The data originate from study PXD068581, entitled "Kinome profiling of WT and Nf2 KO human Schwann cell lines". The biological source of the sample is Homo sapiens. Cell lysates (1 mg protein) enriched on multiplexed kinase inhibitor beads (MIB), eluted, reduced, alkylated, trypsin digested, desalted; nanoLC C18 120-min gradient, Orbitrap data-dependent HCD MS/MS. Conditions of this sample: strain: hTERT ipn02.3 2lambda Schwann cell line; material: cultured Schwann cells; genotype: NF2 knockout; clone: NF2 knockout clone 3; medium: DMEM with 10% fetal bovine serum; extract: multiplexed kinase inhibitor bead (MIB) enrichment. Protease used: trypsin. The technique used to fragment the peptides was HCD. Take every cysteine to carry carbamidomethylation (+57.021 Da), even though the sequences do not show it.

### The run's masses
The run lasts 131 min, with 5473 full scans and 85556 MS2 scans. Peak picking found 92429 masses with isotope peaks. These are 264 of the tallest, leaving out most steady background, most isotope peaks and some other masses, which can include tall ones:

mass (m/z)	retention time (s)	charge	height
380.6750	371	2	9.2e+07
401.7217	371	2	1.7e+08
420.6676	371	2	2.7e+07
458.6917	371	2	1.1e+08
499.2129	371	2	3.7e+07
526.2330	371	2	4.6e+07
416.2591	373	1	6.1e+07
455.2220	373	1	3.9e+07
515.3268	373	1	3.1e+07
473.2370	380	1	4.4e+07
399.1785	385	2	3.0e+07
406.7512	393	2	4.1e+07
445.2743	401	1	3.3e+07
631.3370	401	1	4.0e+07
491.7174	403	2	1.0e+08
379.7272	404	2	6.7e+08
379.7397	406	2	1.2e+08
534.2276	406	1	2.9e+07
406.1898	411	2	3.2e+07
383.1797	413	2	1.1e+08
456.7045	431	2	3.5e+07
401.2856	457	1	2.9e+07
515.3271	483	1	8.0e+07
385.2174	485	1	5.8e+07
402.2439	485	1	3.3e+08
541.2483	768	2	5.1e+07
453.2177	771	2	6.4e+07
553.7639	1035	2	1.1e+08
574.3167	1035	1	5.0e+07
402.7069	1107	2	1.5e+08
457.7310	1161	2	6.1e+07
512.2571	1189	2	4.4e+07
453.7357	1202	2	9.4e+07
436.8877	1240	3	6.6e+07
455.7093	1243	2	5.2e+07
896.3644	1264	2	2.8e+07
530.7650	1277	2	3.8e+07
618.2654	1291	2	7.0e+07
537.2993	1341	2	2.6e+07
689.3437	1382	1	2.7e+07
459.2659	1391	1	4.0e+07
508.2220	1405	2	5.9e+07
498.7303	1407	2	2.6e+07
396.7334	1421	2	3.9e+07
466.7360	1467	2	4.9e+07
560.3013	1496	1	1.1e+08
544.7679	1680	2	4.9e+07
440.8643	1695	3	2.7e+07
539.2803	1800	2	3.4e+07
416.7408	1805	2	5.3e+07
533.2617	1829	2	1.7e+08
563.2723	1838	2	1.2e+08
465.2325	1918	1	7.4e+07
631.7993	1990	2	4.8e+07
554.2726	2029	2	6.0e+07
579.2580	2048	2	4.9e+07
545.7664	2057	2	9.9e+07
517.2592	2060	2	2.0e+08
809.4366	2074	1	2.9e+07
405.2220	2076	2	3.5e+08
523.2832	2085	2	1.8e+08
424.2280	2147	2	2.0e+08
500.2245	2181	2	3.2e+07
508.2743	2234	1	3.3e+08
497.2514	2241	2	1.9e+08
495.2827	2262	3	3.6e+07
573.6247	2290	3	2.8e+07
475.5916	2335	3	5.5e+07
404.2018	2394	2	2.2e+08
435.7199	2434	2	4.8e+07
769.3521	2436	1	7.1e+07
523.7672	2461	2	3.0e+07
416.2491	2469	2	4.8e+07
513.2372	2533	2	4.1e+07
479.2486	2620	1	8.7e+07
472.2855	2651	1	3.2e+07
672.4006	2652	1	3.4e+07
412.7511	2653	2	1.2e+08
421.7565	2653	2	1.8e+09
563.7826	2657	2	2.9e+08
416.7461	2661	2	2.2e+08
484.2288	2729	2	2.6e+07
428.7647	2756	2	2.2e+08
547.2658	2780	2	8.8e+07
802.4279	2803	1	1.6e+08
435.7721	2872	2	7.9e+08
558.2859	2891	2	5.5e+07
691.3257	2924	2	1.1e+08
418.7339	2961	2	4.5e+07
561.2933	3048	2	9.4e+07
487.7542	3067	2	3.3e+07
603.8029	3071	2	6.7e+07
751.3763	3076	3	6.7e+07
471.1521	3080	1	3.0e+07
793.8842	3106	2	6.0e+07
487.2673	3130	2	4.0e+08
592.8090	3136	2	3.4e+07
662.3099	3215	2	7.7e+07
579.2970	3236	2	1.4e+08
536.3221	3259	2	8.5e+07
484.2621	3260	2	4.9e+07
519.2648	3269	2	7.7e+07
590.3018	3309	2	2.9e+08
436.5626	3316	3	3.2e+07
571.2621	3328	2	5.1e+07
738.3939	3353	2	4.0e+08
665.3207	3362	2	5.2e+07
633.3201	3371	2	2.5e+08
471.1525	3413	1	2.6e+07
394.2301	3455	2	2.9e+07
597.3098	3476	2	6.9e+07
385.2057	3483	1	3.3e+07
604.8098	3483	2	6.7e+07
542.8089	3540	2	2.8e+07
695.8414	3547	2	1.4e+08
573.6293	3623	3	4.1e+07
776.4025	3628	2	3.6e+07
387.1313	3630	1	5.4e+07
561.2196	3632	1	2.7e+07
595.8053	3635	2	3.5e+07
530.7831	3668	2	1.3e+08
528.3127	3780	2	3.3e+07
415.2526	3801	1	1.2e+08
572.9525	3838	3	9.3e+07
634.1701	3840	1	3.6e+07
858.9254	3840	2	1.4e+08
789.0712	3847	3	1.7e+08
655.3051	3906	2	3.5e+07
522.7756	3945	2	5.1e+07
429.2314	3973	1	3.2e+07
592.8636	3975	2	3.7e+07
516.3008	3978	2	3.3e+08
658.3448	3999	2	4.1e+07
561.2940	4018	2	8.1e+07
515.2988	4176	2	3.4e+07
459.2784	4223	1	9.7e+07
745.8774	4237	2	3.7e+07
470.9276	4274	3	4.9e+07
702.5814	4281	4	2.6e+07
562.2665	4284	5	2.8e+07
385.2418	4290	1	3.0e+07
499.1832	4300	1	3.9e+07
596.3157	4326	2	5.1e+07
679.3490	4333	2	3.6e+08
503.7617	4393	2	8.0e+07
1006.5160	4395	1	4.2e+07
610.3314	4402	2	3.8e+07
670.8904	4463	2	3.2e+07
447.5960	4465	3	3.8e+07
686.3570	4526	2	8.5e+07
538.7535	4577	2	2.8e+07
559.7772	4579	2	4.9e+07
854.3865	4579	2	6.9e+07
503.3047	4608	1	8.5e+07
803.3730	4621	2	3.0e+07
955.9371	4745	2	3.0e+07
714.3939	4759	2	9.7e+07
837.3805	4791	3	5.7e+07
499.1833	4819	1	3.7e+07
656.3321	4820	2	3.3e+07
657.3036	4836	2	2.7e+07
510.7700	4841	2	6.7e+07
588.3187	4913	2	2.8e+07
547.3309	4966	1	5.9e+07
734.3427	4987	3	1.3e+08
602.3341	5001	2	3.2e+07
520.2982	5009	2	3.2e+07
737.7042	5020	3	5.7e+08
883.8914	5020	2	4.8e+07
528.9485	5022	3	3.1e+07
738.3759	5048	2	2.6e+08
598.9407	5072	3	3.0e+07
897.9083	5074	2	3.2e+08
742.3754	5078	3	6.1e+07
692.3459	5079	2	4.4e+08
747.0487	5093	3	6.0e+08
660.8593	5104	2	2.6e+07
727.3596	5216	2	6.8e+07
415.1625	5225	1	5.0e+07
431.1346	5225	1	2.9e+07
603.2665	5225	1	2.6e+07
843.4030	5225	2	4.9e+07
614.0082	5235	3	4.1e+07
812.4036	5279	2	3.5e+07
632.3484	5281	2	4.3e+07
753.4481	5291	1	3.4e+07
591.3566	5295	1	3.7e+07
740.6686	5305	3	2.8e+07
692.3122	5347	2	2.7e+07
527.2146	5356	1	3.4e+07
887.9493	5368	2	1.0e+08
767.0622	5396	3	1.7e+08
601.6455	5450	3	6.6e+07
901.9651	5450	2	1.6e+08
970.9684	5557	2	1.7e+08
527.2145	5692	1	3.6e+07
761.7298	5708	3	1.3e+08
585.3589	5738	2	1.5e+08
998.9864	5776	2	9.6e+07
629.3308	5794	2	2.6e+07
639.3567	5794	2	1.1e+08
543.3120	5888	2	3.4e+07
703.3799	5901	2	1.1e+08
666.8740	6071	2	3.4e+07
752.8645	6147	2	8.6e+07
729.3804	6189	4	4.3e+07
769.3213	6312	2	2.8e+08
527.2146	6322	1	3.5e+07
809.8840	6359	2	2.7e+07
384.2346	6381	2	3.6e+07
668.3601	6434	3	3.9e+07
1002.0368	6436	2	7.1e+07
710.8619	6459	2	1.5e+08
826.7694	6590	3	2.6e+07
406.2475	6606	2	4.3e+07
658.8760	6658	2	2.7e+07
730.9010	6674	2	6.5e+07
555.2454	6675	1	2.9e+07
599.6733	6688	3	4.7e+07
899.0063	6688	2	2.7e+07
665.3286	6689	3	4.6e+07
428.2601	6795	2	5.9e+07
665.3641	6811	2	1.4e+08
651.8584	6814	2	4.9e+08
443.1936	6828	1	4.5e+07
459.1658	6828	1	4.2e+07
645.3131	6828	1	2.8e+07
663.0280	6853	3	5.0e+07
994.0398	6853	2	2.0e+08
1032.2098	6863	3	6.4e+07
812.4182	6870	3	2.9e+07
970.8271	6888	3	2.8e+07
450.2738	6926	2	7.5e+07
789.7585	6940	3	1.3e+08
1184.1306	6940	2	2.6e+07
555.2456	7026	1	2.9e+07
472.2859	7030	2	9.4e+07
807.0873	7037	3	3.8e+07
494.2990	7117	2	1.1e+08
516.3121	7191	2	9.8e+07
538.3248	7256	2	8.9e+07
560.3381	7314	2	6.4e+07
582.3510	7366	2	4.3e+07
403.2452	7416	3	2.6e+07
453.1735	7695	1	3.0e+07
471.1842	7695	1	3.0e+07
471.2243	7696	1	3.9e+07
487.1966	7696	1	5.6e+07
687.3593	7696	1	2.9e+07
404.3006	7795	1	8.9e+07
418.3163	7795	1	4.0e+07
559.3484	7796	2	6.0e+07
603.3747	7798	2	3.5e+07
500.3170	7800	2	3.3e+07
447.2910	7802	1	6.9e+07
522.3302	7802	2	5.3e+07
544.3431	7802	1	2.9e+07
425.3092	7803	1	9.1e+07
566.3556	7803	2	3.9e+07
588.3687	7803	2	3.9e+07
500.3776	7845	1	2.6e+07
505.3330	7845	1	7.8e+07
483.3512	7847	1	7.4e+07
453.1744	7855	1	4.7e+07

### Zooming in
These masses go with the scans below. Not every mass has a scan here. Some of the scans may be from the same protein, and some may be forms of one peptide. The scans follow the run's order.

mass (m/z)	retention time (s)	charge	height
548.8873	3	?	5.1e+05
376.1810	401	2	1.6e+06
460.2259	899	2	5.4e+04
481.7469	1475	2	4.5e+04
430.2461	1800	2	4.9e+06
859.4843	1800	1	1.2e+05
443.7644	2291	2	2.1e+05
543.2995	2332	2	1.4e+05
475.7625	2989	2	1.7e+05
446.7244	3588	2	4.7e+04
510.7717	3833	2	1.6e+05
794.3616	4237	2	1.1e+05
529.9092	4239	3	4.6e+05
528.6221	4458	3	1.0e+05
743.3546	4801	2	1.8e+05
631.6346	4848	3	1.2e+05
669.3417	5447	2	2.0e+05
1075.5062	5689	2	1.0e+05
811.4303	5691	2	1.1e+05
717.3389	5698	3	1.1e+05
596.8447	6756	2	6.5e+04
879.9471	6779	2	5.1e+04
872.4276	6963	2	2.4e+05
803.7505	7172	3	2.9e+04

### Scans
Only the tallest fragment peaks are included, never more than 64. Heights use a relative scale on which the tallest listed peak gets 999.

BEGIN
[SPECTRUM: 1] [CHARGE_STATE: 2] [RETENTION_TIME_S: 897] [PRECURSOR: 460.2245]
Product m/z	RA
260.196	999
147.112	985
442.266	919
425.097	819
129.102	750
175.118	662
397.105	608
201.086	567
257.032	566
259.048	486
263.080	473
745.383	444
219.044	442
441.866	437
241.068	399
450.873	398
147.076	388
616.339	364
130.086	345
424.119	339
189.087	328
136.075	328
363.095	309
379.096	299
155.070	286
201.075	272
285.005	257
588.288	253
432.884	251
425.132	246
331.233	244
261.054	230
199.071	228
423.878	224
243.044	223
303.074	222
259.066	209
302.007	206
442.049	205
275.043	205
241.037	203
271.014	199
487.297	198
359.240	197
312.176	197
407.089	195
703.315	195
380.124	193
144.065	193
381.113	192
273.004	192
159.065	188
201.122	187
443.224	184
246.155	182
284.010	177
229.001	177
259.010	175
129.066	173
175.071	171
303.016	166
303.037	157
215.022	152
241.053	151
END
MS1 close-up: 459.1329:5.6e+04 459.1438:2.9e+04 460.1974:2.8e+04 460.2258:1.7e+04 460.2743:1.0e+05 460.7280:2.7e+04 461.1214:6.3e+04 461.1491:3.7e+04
Candidate: SSEEQLAR
P(correct): 90%
Source protein: Cyclin-H (CCNH, P51946)
Peak annotations: 147.08: a2; 175.07: b2; 175.12: y1; 246.16: y2; 359.24: y3; 487.30: y4; 616.34: y5; 745.38: y6

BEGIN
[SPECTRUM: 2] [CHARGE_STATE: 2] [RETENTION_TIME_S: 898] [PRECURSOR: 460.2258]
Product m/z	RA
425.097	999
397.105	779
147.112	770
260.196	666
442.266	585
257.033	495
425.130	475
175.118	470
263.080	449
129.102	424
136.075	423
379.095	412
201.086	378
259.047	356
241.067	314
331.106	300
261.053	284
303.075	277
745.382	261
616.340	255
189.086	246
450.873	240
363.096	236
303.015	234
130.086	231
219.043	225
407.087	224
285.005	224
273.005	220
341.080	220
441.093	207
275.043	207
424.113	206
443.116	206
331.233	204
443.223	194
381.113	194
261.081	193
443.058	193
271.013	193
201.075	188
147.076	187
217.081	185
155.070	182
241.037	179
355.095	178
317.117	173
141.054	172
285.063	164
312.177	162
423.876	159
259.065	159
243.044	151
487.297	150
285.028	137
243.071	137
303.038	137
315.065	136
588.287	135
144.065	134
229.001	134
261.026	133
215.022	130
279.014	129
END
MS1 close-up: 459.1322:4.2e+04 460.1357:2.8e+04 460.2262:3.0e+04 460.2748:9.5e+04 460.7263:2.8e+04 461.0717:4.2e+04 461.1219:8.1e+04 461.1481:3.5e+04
Same precursor as scan 1 and at about the same time. Shared peaks include scan 1's y1, y4, y5 and y6.
Candidate: SSEEQLAR
P(correct): 70%
Source protein: Cyclin-H (CCNH, P51946), if the peptide is right
Peak annotations: 147.08: a2; 175.12: y1; 487.30: y4; 616.34: y5; 745.38: y6

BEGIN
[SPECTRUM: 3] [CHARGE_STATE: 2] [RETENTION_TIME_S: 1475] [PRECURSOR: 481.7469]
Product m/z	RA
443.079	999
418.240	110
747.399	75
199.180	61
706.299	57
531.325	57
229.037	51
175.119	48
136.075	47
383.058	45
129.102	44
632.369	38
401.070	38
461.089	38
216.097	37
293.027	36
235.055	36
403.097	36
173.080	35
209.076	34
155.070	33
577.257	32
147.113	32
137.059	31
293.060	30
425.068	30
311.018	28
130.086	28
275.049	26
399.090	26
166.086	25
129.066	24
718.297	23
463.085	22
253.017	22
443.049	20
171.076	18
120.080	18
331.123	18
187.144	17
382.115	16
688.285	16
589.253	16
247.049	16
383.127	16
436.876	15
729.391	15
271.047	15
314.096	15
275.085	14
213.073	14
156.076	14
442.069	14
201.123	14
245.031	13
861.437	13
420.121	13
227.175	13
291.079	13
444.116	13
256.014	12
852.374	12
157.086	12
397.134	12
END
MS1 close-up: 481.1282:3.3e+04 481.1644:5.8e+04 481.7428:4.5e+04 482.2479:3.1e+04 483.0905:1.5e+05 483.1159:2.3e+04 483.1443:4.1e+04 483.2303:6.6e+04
Candidate: TNDTIGSVR
P(correct): 99%
Source protein: Ubiquitin carboxyl-terminal hydrolase 9X (USP9X, Q93008) (or a close relative)
Peak annotations: 175.12: y1; 216.10: b2; 314.10: b3-17; 331.12: b3; 418.24: y4; 531.33: y5; 632.37: y6; 729.39: y7-18; 747.40: y7; 861.44: y8

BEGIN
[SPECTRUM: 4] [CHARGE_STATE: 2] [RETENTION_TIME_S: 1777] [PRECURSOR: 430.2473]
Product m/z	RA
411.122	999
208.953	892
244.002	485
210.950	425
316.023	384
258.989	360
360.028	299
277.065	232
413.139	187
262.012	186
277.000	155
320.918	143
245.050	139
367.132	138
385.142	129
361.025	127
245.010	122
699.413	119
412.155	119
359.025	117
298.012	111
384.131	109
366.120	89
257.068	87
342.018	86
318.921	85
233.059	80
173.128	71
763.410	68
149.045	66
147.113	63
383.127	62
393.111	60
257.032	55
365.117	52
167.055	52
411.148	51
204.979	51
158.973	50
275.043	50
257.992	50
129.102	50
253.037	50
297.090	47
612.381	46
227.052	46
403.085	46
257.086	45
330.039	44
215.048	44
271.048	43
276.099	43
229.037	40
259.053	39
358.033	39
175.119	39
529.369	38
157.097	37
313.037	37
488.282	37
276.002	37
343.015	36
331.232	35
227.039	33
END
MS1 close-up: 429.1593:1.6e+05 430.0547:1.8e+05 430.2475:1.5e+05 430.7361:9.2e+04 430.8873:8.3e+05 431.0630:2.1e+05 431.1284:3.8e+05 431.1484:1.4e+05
Candidate: NSEVVAIK
P(correct): 90%
Source protein: Serine/threonine-protein kinase TAO2 (TAOK2, Q9UL54)
Peak annotations: 129.10: y1-18; 147.11: y1; 331.23: y3; 529.37: y5

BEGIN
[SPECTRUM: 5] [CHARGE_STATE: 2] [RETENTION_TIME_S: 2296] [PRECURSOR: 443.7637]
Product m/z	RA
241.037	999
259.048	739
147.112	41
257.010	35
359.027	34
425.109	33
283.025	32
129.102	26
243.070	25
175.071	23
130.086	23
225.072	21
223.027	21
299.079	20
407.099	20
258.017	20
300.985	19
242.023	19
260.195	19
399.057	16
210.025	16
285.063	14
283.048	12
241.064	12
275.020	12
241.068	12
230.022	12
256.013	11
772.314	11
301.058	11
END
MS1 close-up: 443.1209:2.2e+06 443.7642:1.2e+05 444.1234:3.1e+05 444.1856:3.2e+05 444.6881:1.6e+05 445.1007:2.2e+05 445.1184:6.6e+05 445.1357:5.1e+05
Candidate: PTSEVLLK
P(correct): 45%
Source protein: Serine/threonine-protein kinase TAO2 (TAOK2, Q9UL54), if the peptide is right
Peak annotations: 129.10: y1-18; 130.09: y1-17; 147.11: y1; 260.20: y2

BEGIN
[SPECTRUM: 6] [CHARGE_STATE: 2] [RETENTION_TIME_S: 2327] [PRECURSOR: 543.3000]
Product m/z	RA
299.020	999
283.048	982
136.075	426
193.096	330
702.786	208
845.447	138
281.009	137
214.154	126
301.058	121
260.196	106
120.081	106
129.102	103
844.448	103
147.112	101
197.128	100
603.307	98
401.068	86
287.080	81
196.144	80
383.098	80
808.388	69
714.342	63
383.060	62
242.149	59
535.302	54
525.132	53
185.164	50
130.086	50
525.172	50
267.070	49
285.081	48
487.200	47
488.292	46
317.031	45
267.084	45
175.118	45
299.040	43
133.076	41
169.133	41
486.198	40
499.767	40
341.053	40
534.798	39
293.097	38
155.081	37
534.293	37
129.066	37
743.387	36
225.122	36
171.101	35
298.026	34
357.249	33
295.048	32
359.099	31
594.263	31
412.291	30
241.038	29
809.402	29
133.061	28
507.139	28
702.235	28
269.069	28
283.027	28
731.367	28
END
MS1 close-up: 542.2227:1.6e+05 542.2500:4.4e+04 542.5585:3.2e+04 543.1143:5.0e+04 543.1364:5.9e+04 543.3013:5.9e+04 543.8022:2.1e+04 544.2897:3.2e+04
Candidate: QILQGNGDLK
P(correct): 85%
Source protein: Ubiquitin carboxyl-terminal hydrolase 9X (USP9X, Q93008) (or a close relative)
Peak annotations: 129.10: y1-18; 130.09: y1-17; 147.11: y1; 214.15: a2; 225.12: b2-17; 242.15: b2; 260.20: y2; 534.29: precursor-18(2+); 534.80: precursor-18(2+) M+1; 603.31: y6; 714.34: y7-17; 731.37: y7; 808.39: b8-18; 844.45: y8

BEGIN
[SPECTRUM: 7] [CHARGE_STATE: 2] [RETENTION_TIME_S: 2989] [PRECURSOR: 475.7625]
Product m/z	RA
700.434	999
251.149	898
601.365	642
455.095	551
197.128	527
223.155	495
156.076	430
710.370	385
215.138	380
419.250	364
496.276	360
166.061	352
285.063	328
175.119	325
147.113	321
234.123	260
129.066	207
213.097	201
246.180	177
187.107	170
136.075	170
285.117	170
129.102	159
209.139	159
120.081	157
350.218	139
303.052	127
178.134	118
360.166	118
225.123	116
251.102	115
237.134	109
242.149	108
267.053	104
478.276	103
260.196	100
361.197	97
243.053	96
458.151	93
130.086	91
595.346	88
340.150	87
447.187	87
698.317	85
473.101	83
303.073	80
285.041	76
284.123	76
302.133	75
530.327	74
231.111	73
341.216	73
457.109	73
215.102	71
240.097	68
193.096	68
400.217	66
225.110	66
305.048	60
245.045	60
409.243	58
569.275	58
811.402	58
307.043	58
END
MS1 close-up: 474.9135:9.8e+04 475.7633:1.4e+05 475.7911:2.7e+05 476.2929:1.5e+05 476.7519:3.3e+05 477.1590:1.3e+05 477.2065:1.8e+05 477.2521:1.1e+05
Candidate: HLQVIFGH
P(correct): 95%
Source protein: Ubiquitin carboxyl-terminal hydrolase 9X (USP9X, Q93008) (or a close relative)
Peak annotations: 120.08: imm(F); 156.08: y1; 213.10: y2; 223.16: a2; 251.15: b2; 360.17: y3; 361.20: b3-18; 478.28: b4

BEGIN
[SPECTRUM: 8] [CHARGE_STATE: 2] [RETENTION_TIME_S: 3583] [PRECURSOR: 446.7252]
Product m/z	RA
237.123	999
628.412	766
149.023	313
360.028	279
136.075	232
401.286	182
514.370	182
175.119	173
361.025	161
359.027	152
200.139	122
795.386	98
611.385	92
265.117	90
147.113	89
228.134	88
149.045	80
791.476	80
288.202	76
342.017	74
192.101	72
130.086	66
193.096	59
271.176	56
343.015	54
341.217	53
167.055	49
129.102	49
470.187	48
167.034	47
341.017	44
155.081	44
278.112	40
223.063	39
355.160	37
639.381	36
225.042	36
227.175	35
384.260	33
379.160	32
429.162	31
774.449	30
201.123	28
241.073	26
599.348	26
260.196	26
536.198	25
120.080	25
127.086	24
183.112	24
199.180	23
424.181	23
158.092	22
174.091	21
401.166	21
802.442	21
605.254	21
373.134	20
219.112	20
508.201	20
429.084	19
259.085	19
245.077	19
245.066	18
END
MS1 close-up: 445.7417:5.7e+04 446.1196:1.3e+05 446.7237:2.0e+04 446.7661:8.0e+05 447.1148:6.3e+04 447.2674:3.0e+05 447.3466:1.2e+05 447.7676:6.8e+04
Candidate: PGAEDYIK
P(correct): 90%
Source protein: Cartilage-associated protein (CRTAP, O75718)
Peak annotations: 127.09: a2; 129.10: y1-18; 130.09: y1-17; 136.08: imm(Y); 147.11: y1; 155.08: b2; 260.20: y2; 355.16: b4; 470.19: b5; 795.39: y7

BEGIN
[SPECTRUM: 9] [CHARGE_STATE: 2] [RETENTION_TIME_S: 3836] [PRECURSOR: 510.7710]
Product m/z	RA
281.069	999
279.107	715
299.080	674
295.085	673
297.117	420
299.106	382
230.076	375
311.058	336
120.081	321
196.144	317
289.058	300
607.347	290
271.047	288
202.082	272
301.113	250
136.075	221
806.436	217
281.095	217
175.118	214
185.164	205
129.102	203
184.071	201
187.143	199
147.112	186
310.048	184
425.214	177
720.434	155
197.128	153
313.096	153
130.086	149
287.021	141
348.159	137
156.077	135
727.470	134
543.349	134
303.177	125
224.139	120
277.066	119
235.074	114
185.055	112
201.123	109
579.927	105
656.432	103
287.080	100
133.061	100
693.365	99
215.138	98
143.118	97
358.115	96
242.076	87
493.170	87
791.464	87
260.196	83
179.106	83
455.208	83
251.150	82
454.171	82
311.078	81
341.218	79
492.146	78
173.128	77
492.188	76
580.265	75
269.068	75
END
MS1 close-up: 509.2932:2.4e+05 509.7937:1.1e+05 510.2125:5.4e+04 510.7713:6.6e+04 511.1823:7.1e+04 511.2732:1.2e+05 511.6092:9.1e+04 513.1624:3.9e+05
Candidate: NDALSM[+15.9949]IIK
P(correct): 90%
Source protein: Ubiquitin carboxyl-terminal hydrolase 9X (USP9X, Q93008) (or a close relative)
Peak annotations: 129.10: y1-18; 130.09: y1-17; 147.11: y1; 202.08: a2; 230.08: b2; 260.20: y2; 301.11: b3; 543.35: y5-64; 607.35: y5; 656.43: y6-64; 720.43: y6; 727.47: y7-64; 791.46: y7

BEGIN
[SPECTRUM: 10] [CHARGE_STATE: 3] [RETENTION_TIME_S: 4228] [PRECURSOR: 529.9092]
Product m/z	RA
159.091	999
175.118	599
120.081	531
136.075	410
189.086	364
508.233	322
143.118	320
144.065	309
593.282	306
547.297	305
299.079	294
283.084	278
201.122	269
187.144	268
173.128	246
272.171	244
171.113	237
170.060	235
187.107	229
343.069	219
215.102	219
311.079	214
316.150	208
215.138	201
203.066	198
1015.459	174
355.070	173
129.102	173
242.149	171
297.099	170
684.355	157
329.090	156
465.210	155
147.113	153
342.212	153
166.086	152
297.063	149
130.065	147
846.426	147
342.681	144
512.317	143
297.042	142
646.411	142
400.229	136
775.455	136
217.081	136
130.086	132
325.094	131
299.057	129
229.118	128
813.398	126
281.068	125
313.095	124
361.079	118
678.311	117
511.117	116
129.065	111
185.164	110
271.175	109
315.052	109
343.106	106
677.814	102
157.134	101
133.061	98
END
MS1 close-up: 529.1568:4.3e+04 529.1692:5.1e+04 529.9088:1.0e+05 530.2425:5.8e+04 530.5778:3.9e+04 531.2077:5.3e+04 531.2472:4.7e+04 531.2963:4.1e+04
Candidate: DTWGLSDEHFQPR
P(correct): 99%
Source protein: Cartilage-associated protein (CRTAP, O75718)
Peak annotations: 120.08: imm(F); 159.09: imm(W); 175.12: y1; 189.09: a2; 217.08: b2; 272.17: y2; 316.15: internal LSD; 342.68: y5(2+); 400.23: y3; 508.23: y8(2+); 547.30: y4; 593.28: y10(2+); 677.81: y11-17(2+); 678.31: y11-17(2+) M+1; 684.36: y5; 813.40: y6; 1015.46: y8

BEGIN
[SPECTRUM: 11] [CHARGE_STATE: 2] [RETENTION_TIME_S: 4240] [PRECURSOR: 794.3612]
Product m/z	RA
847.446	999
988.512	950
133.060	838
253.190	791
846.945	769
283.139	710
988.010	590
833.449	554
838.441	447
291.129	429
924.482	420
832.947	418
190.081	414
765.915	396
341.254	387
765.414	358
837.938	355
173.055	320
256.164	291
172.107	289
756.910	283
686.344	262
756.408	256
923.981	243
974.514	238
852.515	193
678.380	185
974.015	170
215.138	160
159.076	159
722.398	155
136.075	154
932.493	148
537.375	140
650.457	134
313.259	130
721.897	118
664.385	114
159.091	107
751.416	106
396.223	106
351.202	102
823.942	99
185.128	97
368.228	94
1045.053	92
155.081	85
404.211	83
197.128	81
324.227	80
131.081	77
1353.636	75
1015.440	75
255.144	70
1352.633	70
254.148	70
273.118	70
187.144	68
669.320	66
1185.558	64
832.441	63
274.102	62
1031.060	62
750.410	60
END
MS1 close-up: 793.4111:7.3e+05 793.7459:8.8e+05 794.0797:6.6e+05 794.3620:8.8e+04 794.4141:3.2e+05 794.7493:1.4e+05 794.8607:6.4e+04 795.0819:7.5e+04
Candidate: DTWGLSDEHFQPR
P(correct): 40%
Source protein: Cartilage-associated protein (CRTAP, O75718), if the peptide is right
Peak annotations: 159.09: imm(W); 255.14: y2-17; 1015.44: y8; 1185.56: y10; 1353.64: y11-18

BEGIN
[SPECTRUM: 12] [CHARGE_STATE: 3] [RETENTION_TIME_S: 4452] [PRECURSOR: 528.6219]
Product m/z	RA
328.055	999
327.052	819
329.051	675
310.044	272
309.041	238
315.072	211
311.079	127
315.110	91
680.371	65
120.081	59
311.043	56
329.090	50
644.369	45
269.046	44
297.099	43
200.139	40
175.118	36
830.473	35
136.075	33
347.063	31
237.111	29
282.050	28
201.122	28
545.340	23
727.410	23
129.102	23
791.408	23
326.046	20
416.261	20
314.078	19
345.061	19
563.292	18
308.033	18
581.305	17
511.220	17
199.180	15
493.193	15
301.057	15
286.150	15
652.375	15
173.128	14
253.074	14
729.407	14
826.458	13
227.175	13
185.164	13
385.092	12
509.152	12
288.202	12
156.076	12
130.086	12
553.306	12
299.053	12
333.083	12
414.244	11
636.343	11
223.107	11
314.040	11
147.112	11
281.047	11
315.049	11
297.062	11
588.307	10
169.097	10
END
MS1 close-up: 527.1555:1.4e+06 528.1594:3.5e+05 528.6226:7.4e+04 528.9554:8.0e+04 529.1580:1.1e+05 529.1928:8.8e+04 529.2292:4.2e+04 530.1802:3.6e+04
Candidate: ERPPTVIM[+15.9949]DLIQR
P(correct): 90%
Source protein: Serine/threonine-protein kinase TAO2 (TAOK2, Q9UL54)
Peak annotations: 175.12: y1; 286.15: b2; 416.26: y3; 553.31: a5; 563.29: b5-18; 581.31: b5; 644.37: y5; 652.38: a6; 680.37: b6; 727.41: y6-64; 791.41: y6

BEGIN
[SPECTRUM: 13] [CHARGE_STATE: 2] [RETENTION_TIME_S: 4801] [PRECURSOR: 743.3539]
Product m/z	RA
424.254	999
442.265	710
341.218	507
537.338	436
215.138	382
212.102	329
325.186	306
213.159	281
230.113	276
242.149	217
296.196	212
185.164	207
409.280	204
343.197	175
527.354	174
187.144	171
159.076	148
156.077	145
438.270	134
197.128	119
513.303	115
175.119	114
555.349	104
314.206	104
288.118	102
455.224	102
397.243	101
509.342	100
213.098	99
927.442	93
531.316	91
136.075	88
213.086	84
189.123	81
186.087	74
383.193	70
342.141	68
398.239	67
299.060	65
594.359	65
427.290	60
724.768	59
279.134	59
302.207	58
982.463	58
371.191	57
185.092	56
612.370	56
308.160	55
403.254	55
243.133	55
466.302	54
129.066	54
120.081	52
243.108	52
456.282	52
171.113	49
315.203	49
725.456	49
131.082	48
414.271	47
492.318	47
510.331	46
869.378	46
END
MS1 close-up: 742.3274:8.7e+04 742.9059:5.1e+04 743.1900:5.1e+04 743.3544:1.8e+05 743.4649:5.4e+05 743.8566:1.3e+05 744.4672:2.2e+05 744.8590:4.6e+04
Candidate: TGETGIEETILEGH
P(correct): 85%
Source protein: Ubiquitin carboxyl-terminal hydrolase 9X (USP9X, Q93008)
Peak annotations: 131.08: a2; 156.08: y1; 159.08: b2; 213.10: y2; 288.12: b3; 342.14: y3; 455.22: y4; 927.44: y8

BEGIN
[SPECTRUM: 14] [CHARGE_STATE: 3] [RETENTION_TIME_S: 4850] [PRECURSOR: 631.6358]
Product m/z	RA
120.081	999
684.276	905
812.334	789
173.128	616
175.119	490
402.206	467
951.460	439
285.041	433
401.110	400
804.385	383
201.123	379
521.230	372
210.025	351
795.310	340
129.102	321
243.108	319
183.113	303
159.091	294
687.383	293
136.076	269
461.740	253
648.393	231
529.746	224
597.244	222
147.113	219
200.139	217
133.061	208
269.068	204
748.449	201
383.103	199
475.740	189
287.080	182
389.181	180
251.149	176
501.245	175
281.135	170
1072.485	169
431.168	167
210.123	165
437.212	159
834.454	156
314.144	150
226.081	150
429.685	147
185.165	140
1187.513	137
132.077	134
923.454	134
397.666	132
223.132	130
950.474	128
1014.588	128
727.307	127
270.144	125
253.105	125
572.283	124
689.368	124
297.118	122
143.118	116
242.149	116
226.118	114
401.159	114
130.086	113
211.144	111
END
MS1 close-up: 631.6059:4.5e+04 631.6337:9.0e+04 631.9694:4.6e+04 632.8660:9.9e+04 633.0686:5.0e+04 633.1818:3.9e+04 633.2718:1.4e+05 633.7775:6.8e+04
Candidate: QVVIHEDFIQSCFDR
P(correct): 99%
Source protein: Ubiquitin carboxyl-terminal hydrolase 9X (USP9X, Q93008) (or a close relative)
Peak annotations: 120.08: imm(F); 175.12: y1; 200.14: a2; 210.12: b2-18; 242.15: internal IQ; 251.15: internal IH; 397.67: y6-18(2+); 402.21: b7-18(2+); 437.21: y3; 475.74: b8-18(2+); 597.24: y4; 684.28: y5; 727.31: y11(2+); 795.31: y6-17; 804.39: b7-17; 812.33: y6; 950.47: b8-18; 951.46: b8-17; 1072.49: y8; 1187.51: y9

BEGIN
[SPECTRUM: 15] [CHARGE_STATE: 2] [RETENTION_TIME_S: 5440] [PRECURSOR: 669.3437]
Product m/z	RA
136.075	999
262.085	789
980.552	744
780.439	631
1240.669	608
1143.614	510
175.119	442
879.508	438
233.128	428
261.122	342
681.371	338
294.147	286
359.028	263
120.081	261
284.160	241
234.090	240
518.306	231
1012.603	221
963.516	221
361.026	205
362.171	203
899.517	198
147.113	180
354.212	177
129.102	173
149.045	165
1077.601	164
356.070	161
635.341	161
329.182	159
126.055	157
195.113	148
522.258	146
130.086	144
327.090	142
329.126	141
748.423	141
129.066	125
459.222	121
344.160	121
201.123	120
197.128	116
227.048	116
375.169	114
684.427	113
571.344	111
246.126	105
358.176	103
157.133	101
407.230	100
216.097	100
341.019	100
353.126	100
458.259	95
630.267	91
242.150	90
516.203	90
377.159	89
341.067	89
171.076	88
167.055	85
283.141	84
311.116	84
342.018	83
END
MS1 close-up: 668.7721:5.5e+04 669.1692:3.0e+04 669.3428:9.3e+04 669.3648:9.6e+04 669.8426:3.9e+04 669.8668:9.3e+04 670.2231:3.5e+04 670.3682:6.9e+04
Candidate: TCLSQLLDIM[+15.9949]K
P(correct): 99%
Source protein: Cyclin-H (CCNH, P51946)
Peak annotations: 129.10: y1-18; 130.09: y1-17; 147.11: y1; 234.09: a2; 262.09: b2; 294.15: y2; 375.17: b3; 407.23: y3; 458.26: y4-64; 522.26: y4; 571.34: y5-64; 635.34: y5; 684.43: y6-64; 748.42: y6; 899.52: y8-64; 963.52: y8; 1012.60: y9-64
Looks chimeric with: PPYTVVYFPVR/2 at m/z 669.36, with 175.12: y1; 195.11: b2; 358.18: b3; 459.22: b4; 518.31: y4; 681.37: y5; 780.44: y6; 879.51: y7; 980.55: y8; 1143.61: y9; 1240.67: y10

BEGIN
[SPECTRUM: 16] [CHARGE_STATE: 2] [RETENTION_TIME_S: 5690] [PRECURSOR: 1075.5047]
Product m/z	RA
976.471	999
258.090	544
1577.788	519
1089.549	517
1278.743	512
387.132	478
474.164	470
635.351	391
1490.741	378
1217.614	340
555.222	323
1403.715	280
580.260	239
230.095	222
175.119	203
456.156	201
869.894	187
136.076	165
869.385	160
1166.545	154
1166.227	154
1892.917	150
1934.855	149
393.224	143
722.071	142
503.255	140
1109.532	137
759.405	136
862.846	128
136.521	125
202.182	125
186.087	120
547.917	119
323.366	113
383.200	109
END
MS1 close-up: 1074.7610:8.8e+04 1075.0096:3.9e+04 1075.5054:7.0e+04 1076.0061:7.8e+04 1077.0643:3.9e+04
Candidate: PCESVSSSVQLPEDELFAR
P(correct): 99%
Source protein: Ubiquitin carboxyl-terminal hydrolase 9X (USP9X, Q93008)
Peak annotations: 175.12: y1; 230.10: a2; 258.09: b2; 387.13: b3; 393.22: y3; 456.16: b4-18; 474.16: b4; 555.22: b5-18; 635.35: y5; 976.47: y8; 1089.55: y9; 1217.61: y10; 1403.72: y12; 1490.74: y13; 1577.79: y14; 1892.92: y17

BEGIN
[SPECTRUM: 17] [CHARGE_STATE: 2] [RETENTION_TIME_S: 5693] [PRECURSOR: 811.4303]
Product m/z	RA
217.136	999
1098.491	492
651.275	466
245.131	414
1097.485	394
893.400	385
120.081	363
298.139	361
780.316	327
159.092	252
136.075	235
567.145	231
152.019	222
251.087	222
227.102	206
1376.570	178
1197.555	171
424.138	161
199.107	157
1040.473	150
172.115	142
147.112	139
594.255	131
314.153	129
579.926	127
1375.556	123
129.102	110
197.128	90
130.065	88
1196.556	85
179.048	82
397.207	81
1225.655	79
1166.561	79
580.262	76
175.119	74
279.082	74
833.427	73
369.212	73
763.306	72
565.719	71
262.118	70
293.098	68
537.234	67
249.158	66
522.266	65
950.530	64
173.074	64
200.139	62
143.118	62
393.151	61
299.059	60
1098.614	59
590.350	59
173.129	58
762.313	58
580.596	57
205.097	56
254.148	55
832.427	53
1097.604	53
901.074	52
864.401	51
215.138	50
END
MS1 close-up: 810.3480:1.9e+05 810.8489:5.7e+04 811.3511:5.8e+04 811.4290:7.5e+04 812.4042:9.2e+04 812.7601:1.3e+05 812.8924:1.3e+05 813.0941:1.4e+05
Candidate: PEAVQFFNVTTLQK
P(correct): 85%
Source protein: Cartilage-associated protein (CRTAP, O75718)
Peak annotations: 120.08: imm(F); 129.10: y1-18; 147.11: y1; 199.11: a2; 227.10: b2; 298.14: b3; 369.21: a4; 397.21: b4; 590.35: y5; 950.53: y8; 1097.60: y9; 1098.61: y9 M+1; 1225.66: y10

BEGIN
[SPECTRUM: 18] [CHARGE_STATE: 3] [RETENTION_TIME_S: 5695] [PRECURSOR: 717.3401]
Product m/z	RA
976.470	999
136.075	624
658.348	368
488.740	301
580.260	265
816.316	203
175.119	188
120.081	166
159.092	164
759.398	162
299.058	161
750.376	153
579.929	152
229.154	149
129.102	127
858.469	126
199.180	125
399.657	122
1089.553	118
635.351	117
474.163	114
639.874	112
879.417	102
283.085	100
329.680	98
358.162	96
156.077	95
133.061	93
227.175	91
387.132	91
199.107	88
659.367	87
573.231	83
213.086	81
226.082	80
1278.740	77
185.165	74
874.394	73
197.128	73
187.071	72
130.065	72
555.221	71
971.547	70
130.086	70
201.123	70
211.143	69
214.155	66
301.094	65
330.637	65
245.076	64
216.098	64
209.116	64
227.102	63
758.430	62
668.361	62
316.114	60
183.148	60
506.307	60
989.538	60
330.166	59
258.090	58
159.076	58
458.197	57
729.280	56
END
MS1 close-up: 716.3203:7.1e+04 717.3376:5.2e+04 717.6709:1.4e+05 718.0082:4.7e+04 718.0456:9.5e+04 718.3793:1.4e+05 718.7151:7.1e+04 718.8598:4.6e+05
Same neutral mass as scan 16, at another charge and at about the same time. The peaks in common include scan 16's b2, b3, b4, y1, y5, y8 and y9.
Candidate: PCESVSSSVQLPEDELFAR
P(correct): 99%
Source protein: Ubiquitin carboxyl-terminal hydrolase 9X (USP9X, Q93008)
Peak annotations: 120.08: imm(F); 175.12: y1; 258.09: b2; 358.16: internal DEL; 387.13: b3; 474.16: b4; 488.74: y8(2+); 506.31: y4; 555.22: b5-18; 573.23: b5; 635.35: y5; 729.28: b7-18; 750.38: y6; 816.32: b8-18; 879.42: y7; 976.47: y8; 1089.55: y9

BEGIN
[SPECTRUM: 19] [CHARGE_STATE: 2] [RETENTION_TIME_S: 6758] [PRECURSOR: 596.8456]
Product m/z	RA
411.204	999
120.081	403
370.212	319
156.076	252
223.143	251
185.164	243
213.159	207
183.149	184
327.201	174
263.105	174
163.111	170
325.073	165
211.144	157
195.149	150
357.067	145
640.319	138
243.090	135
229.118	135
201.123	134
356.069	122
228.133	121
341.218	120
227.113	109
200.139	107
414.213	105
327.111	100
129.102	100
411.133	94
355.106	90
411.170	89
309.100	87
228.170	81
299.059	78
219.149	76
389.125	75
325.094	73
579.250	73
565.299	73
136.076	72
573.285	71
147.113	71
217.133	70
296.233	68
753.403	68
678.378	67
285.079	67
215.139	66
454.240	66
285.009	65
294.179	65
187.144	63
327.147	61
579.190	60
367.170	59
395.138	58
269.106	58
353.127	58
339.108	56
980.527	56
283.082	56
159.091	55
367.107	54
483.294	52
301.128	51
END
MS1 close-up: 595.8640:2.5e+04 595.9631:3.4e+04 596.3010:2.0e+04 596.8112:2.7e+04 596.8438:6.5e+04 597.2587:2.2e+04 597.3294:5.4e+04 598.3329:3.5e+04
Candidate: VLNLLWNLAH
P(correct): 99%
Source protein: Ubiquitin carboxyl-terminal hydrolase 9X (USP9X, Q93008)
Peak annotations: 156.08: y1; 159.09: imm(W); 185.16: a2; 195.15: b2-18; 213.16: b2; 227.11: y2; 327.20: b3; 454.24: y4; 640.32: y5; 753.40: y6; 980.53: y8

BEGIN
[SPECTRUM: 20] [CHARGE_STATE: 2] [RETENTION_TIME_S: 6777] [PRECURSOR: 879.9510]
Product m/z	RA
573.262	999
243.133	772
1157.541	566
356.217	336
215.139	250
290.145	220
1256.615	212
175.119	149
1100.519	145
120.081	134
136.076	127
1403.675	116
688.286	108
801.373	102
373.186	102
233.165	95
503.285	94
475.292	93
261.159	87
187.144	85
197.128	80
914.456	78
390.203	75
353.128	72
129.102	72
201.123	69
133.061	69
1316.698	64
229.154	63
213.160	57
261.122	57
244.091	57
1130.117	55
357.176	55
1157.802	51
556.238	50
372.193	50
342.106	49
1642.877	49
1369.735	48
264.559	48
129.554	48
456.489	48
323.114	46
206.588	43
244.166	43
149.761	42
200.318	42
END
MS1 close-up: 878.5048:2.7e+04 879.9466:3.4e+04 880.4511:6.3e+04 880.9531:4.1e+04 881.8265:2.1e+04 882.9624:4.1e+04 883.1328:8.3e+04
Candidate: IELFVGGELIDPADDR
P(correct): 99%
Source protein: Ubiquitin carboxyl-terminal hydrolase 9X (USP9X, Q93008)
Peak annotations: 120.08: imm(F); 175.12: y1; 215.14: a2; 233.17: internal LF-28; 243.13: b2; 244.09: internal GGE; 261.16: internal LF; 290.15: y2; 356.22: b3; 357.18: internal GGEL; 372.19: internal ELF-18; 390.20: internal ELF; 475.29: a4; 503.29: b4; 556.24: y5-17; 573.26: y5; 688.29: y6; 801.37: y7; 914.46: y8; 1100.52: y10; 1157.54: y11; 1256.62: y12; 1403.68: y13

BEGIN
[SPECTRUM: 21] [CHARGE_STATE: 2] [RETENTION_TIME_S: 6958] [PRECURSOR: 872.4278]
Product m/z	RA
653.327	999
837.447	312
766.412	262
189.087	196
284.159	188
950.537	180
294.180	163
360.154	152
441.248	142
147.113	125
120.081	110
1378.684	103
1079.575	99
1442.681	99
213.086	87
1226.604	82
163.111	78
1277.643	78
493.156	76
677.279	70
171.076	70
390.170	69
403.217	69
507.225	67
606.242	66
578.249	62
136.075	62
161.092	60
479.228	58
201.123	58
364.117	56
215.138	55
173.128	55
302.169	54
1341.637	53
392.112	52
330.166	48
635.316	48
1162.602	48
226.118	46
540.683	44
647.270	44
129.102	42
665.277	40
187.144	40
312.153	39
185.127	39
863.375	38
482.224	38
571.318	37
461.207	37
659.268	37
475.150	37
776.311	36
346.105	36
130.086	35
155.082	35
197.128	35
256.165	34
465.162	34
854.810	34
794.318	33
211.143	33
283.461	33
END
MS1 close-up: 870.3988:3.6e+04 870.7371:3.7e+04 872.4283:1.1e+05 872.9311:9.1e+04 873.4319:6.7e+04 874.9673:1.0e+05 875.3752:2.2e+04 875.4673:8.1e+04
Candidate: TSITDM[+15.9949]ELALPDFFK
P(correct): 99%
Source protein: Cartilage-associated protein (CRTAP, O75718)
Peak annotations: 120.08: imm(F); 129.10: y1-18; 130.09: y1-17; 147.11: y1; 161.09: a2; 171.08: b2-18; 173.13: internal SI-28; 185.13: internal LA; 187.14: internal IT-28; 189.09: b2; 197.13: internal IT-18; 201.12: internal SI; 211.14: internal LP; 213.09: internal PD; 215.14: internal IT; 284.16: b3-18; 294.18: y2; 302.17: b3; 312.15: internal ITD-18; 330.17: internal ITD; 346.11: internal TDM[+15.9949]-18; 360.15: internal PDF; 364.12: internal TDM[+15.9949]; 390.17: internal M[+15.9949]EL; 392.11: internal DM[+15.9949]E; 403.22: b4; 441.25: y3; 461.21: internal M[+15.9949]ELA; 493.16: internal TDM[+15.9949]E; 507.23: internal PDFF; 635.32: y5-18; 647.27: b6-18; 653.33: y5; 665.28: b6; 766.41: y6; 776.31: b7-18; 794.32: b7; 837.45: y7; 950.54: y8; 1079.58: y9; 1226.60: y10; 1277.64: y11-64; 1341.64: y11; 1378.68: y12-64; 1442.68: y12

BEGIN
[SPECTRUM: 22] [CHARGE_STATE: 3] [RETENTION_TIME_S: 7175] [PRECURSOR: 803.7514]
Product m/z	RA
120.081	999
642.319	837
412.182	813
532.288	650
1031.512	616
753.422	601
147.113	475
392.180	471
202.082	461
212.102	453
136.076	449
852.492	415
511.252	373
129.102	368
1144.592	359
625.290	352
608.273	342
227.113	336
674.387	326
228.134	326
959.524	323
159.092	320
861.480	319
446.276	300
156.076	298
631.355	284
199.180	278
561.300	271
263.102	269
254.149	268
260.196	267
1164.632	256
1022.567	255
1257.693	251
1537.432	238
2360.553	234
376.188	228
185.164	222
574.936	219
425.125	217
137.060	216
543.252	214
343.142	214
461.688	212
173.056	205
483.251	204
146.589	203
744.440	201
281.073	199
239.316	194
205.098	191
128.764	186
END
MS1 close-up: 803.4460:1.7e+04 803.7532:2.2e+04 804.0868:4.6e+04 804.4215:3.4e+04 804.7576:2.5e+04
Candidate: NSNINVPNAEVLLNNEIDWLK
P(correct): 99%
Source protein: Ubiquitin carboxyl-terminal hydrolase 9X (USP9X, Q93008)
Peak annotations: 129.10: y1-18; 147.11: y1; 159.09: imm(W); 202.08: b2; 260.20: y2; 412.18: b4-17; 446.28: y3; 511.25: internal PNAEV; 543.25: b5; 561.30: y4; 625.29: b6-17; 642.32: b6; 674.39: y5; 1031.51: y8; 1144.59: y9; 1257.69: y10

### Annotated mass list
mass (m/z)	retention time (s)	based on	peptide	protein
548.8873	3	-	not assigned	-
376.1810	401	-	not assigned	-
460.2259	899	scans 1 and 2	SSEEQLAR	CCNH
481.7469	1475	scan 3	TNDTIGSVR	USP9X (or a close relative)
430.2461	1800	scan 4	NSEVVAIK	TAOK2
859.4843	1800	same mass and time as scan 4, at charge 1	NSEVVAIK	TAOK2
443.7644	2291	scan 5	PTSEVLLK (only a guess)	TAOK2, if the peptide is right
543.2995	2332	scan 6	QILQGNGDLK	USP9X (or a close relative)
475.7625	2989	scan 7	HLQVIFGH	USP9X (or a close relative)
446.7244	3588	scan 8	PGAEDYIK	CRTAP
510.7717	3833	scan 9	NDALSM[+15.9949]IIK	USP9X (or a close relative)
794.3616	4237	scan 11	DTWGLSDEHFQPR (only a guess)	CRTAP, if the peptide is right
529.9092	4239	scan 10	DTWGLSDEHFQPR	CRTAP
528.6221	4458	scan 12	ERPPTVIM[+15.9949]DLIQR	TAOK2
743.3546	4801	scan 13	TGETGIEETILEGH	USP9X
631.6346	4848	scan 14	QVVIHEDFIQSCFDR	USP9X (or a close relative)
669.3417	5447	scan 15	TCLSQLLDIM[+15.9949]K	CCNH
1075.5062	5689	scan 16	PCESVSSSVQLPEDELFAR	USP9X
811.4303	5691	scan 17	PEAVQFFNVTTLQK	CRTAP
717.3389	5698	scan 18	PCESVSSSVQLPEDELFAR	USP9X
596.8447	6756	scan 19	VLNLLWNLAH	USP9X
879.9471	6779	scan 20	IELFVGGELIDPADDR	USP9X
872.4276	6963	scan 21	TSITDM[+15.9949]ELALPDFFK	CRTAP
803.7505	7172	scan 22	NSNINVPNAEVLLNNEIDWLK	USP9X

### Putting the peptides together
- Scans 1 and 15: 2 peptides of Cyclin-H (CCNH, P51946). These scans cover residues 14-21 and 243-253 of its 323 residues. Scan 2 may belong here too.
- Scans 3, 6, 7, 9, 13, 14, 16, 18, 19, 20 and 22: 10 peptides of Ubiquitin carboxyl-terminal hydrolase 9X (USP9X, Q93008). These scans cover residues 192-210, 304-312, 507-516, 808-822, 908-916, 932-947, 1388-1408, 1417-1430, 1646-1653 and 2403-2412 of its 2554 residues. 5 of the peptides could also come from a close relative.
- Scans 4 and 12: 2 peptides of Serine/threonine-protein kinase TAO2 (TAOK2, Q9UL54). These scans cover residues 50-57 and 284-296 of its 1235 residues. Scan 5 may belong here too.
- Scans 8, 10, 17 and 21: 4 peptides of Cartilage-associated protein (CRTAP, O75718). These scans cover residues 192-199, 224-238 and 343-369 of its 401 residues. Scan 11 may belong here too.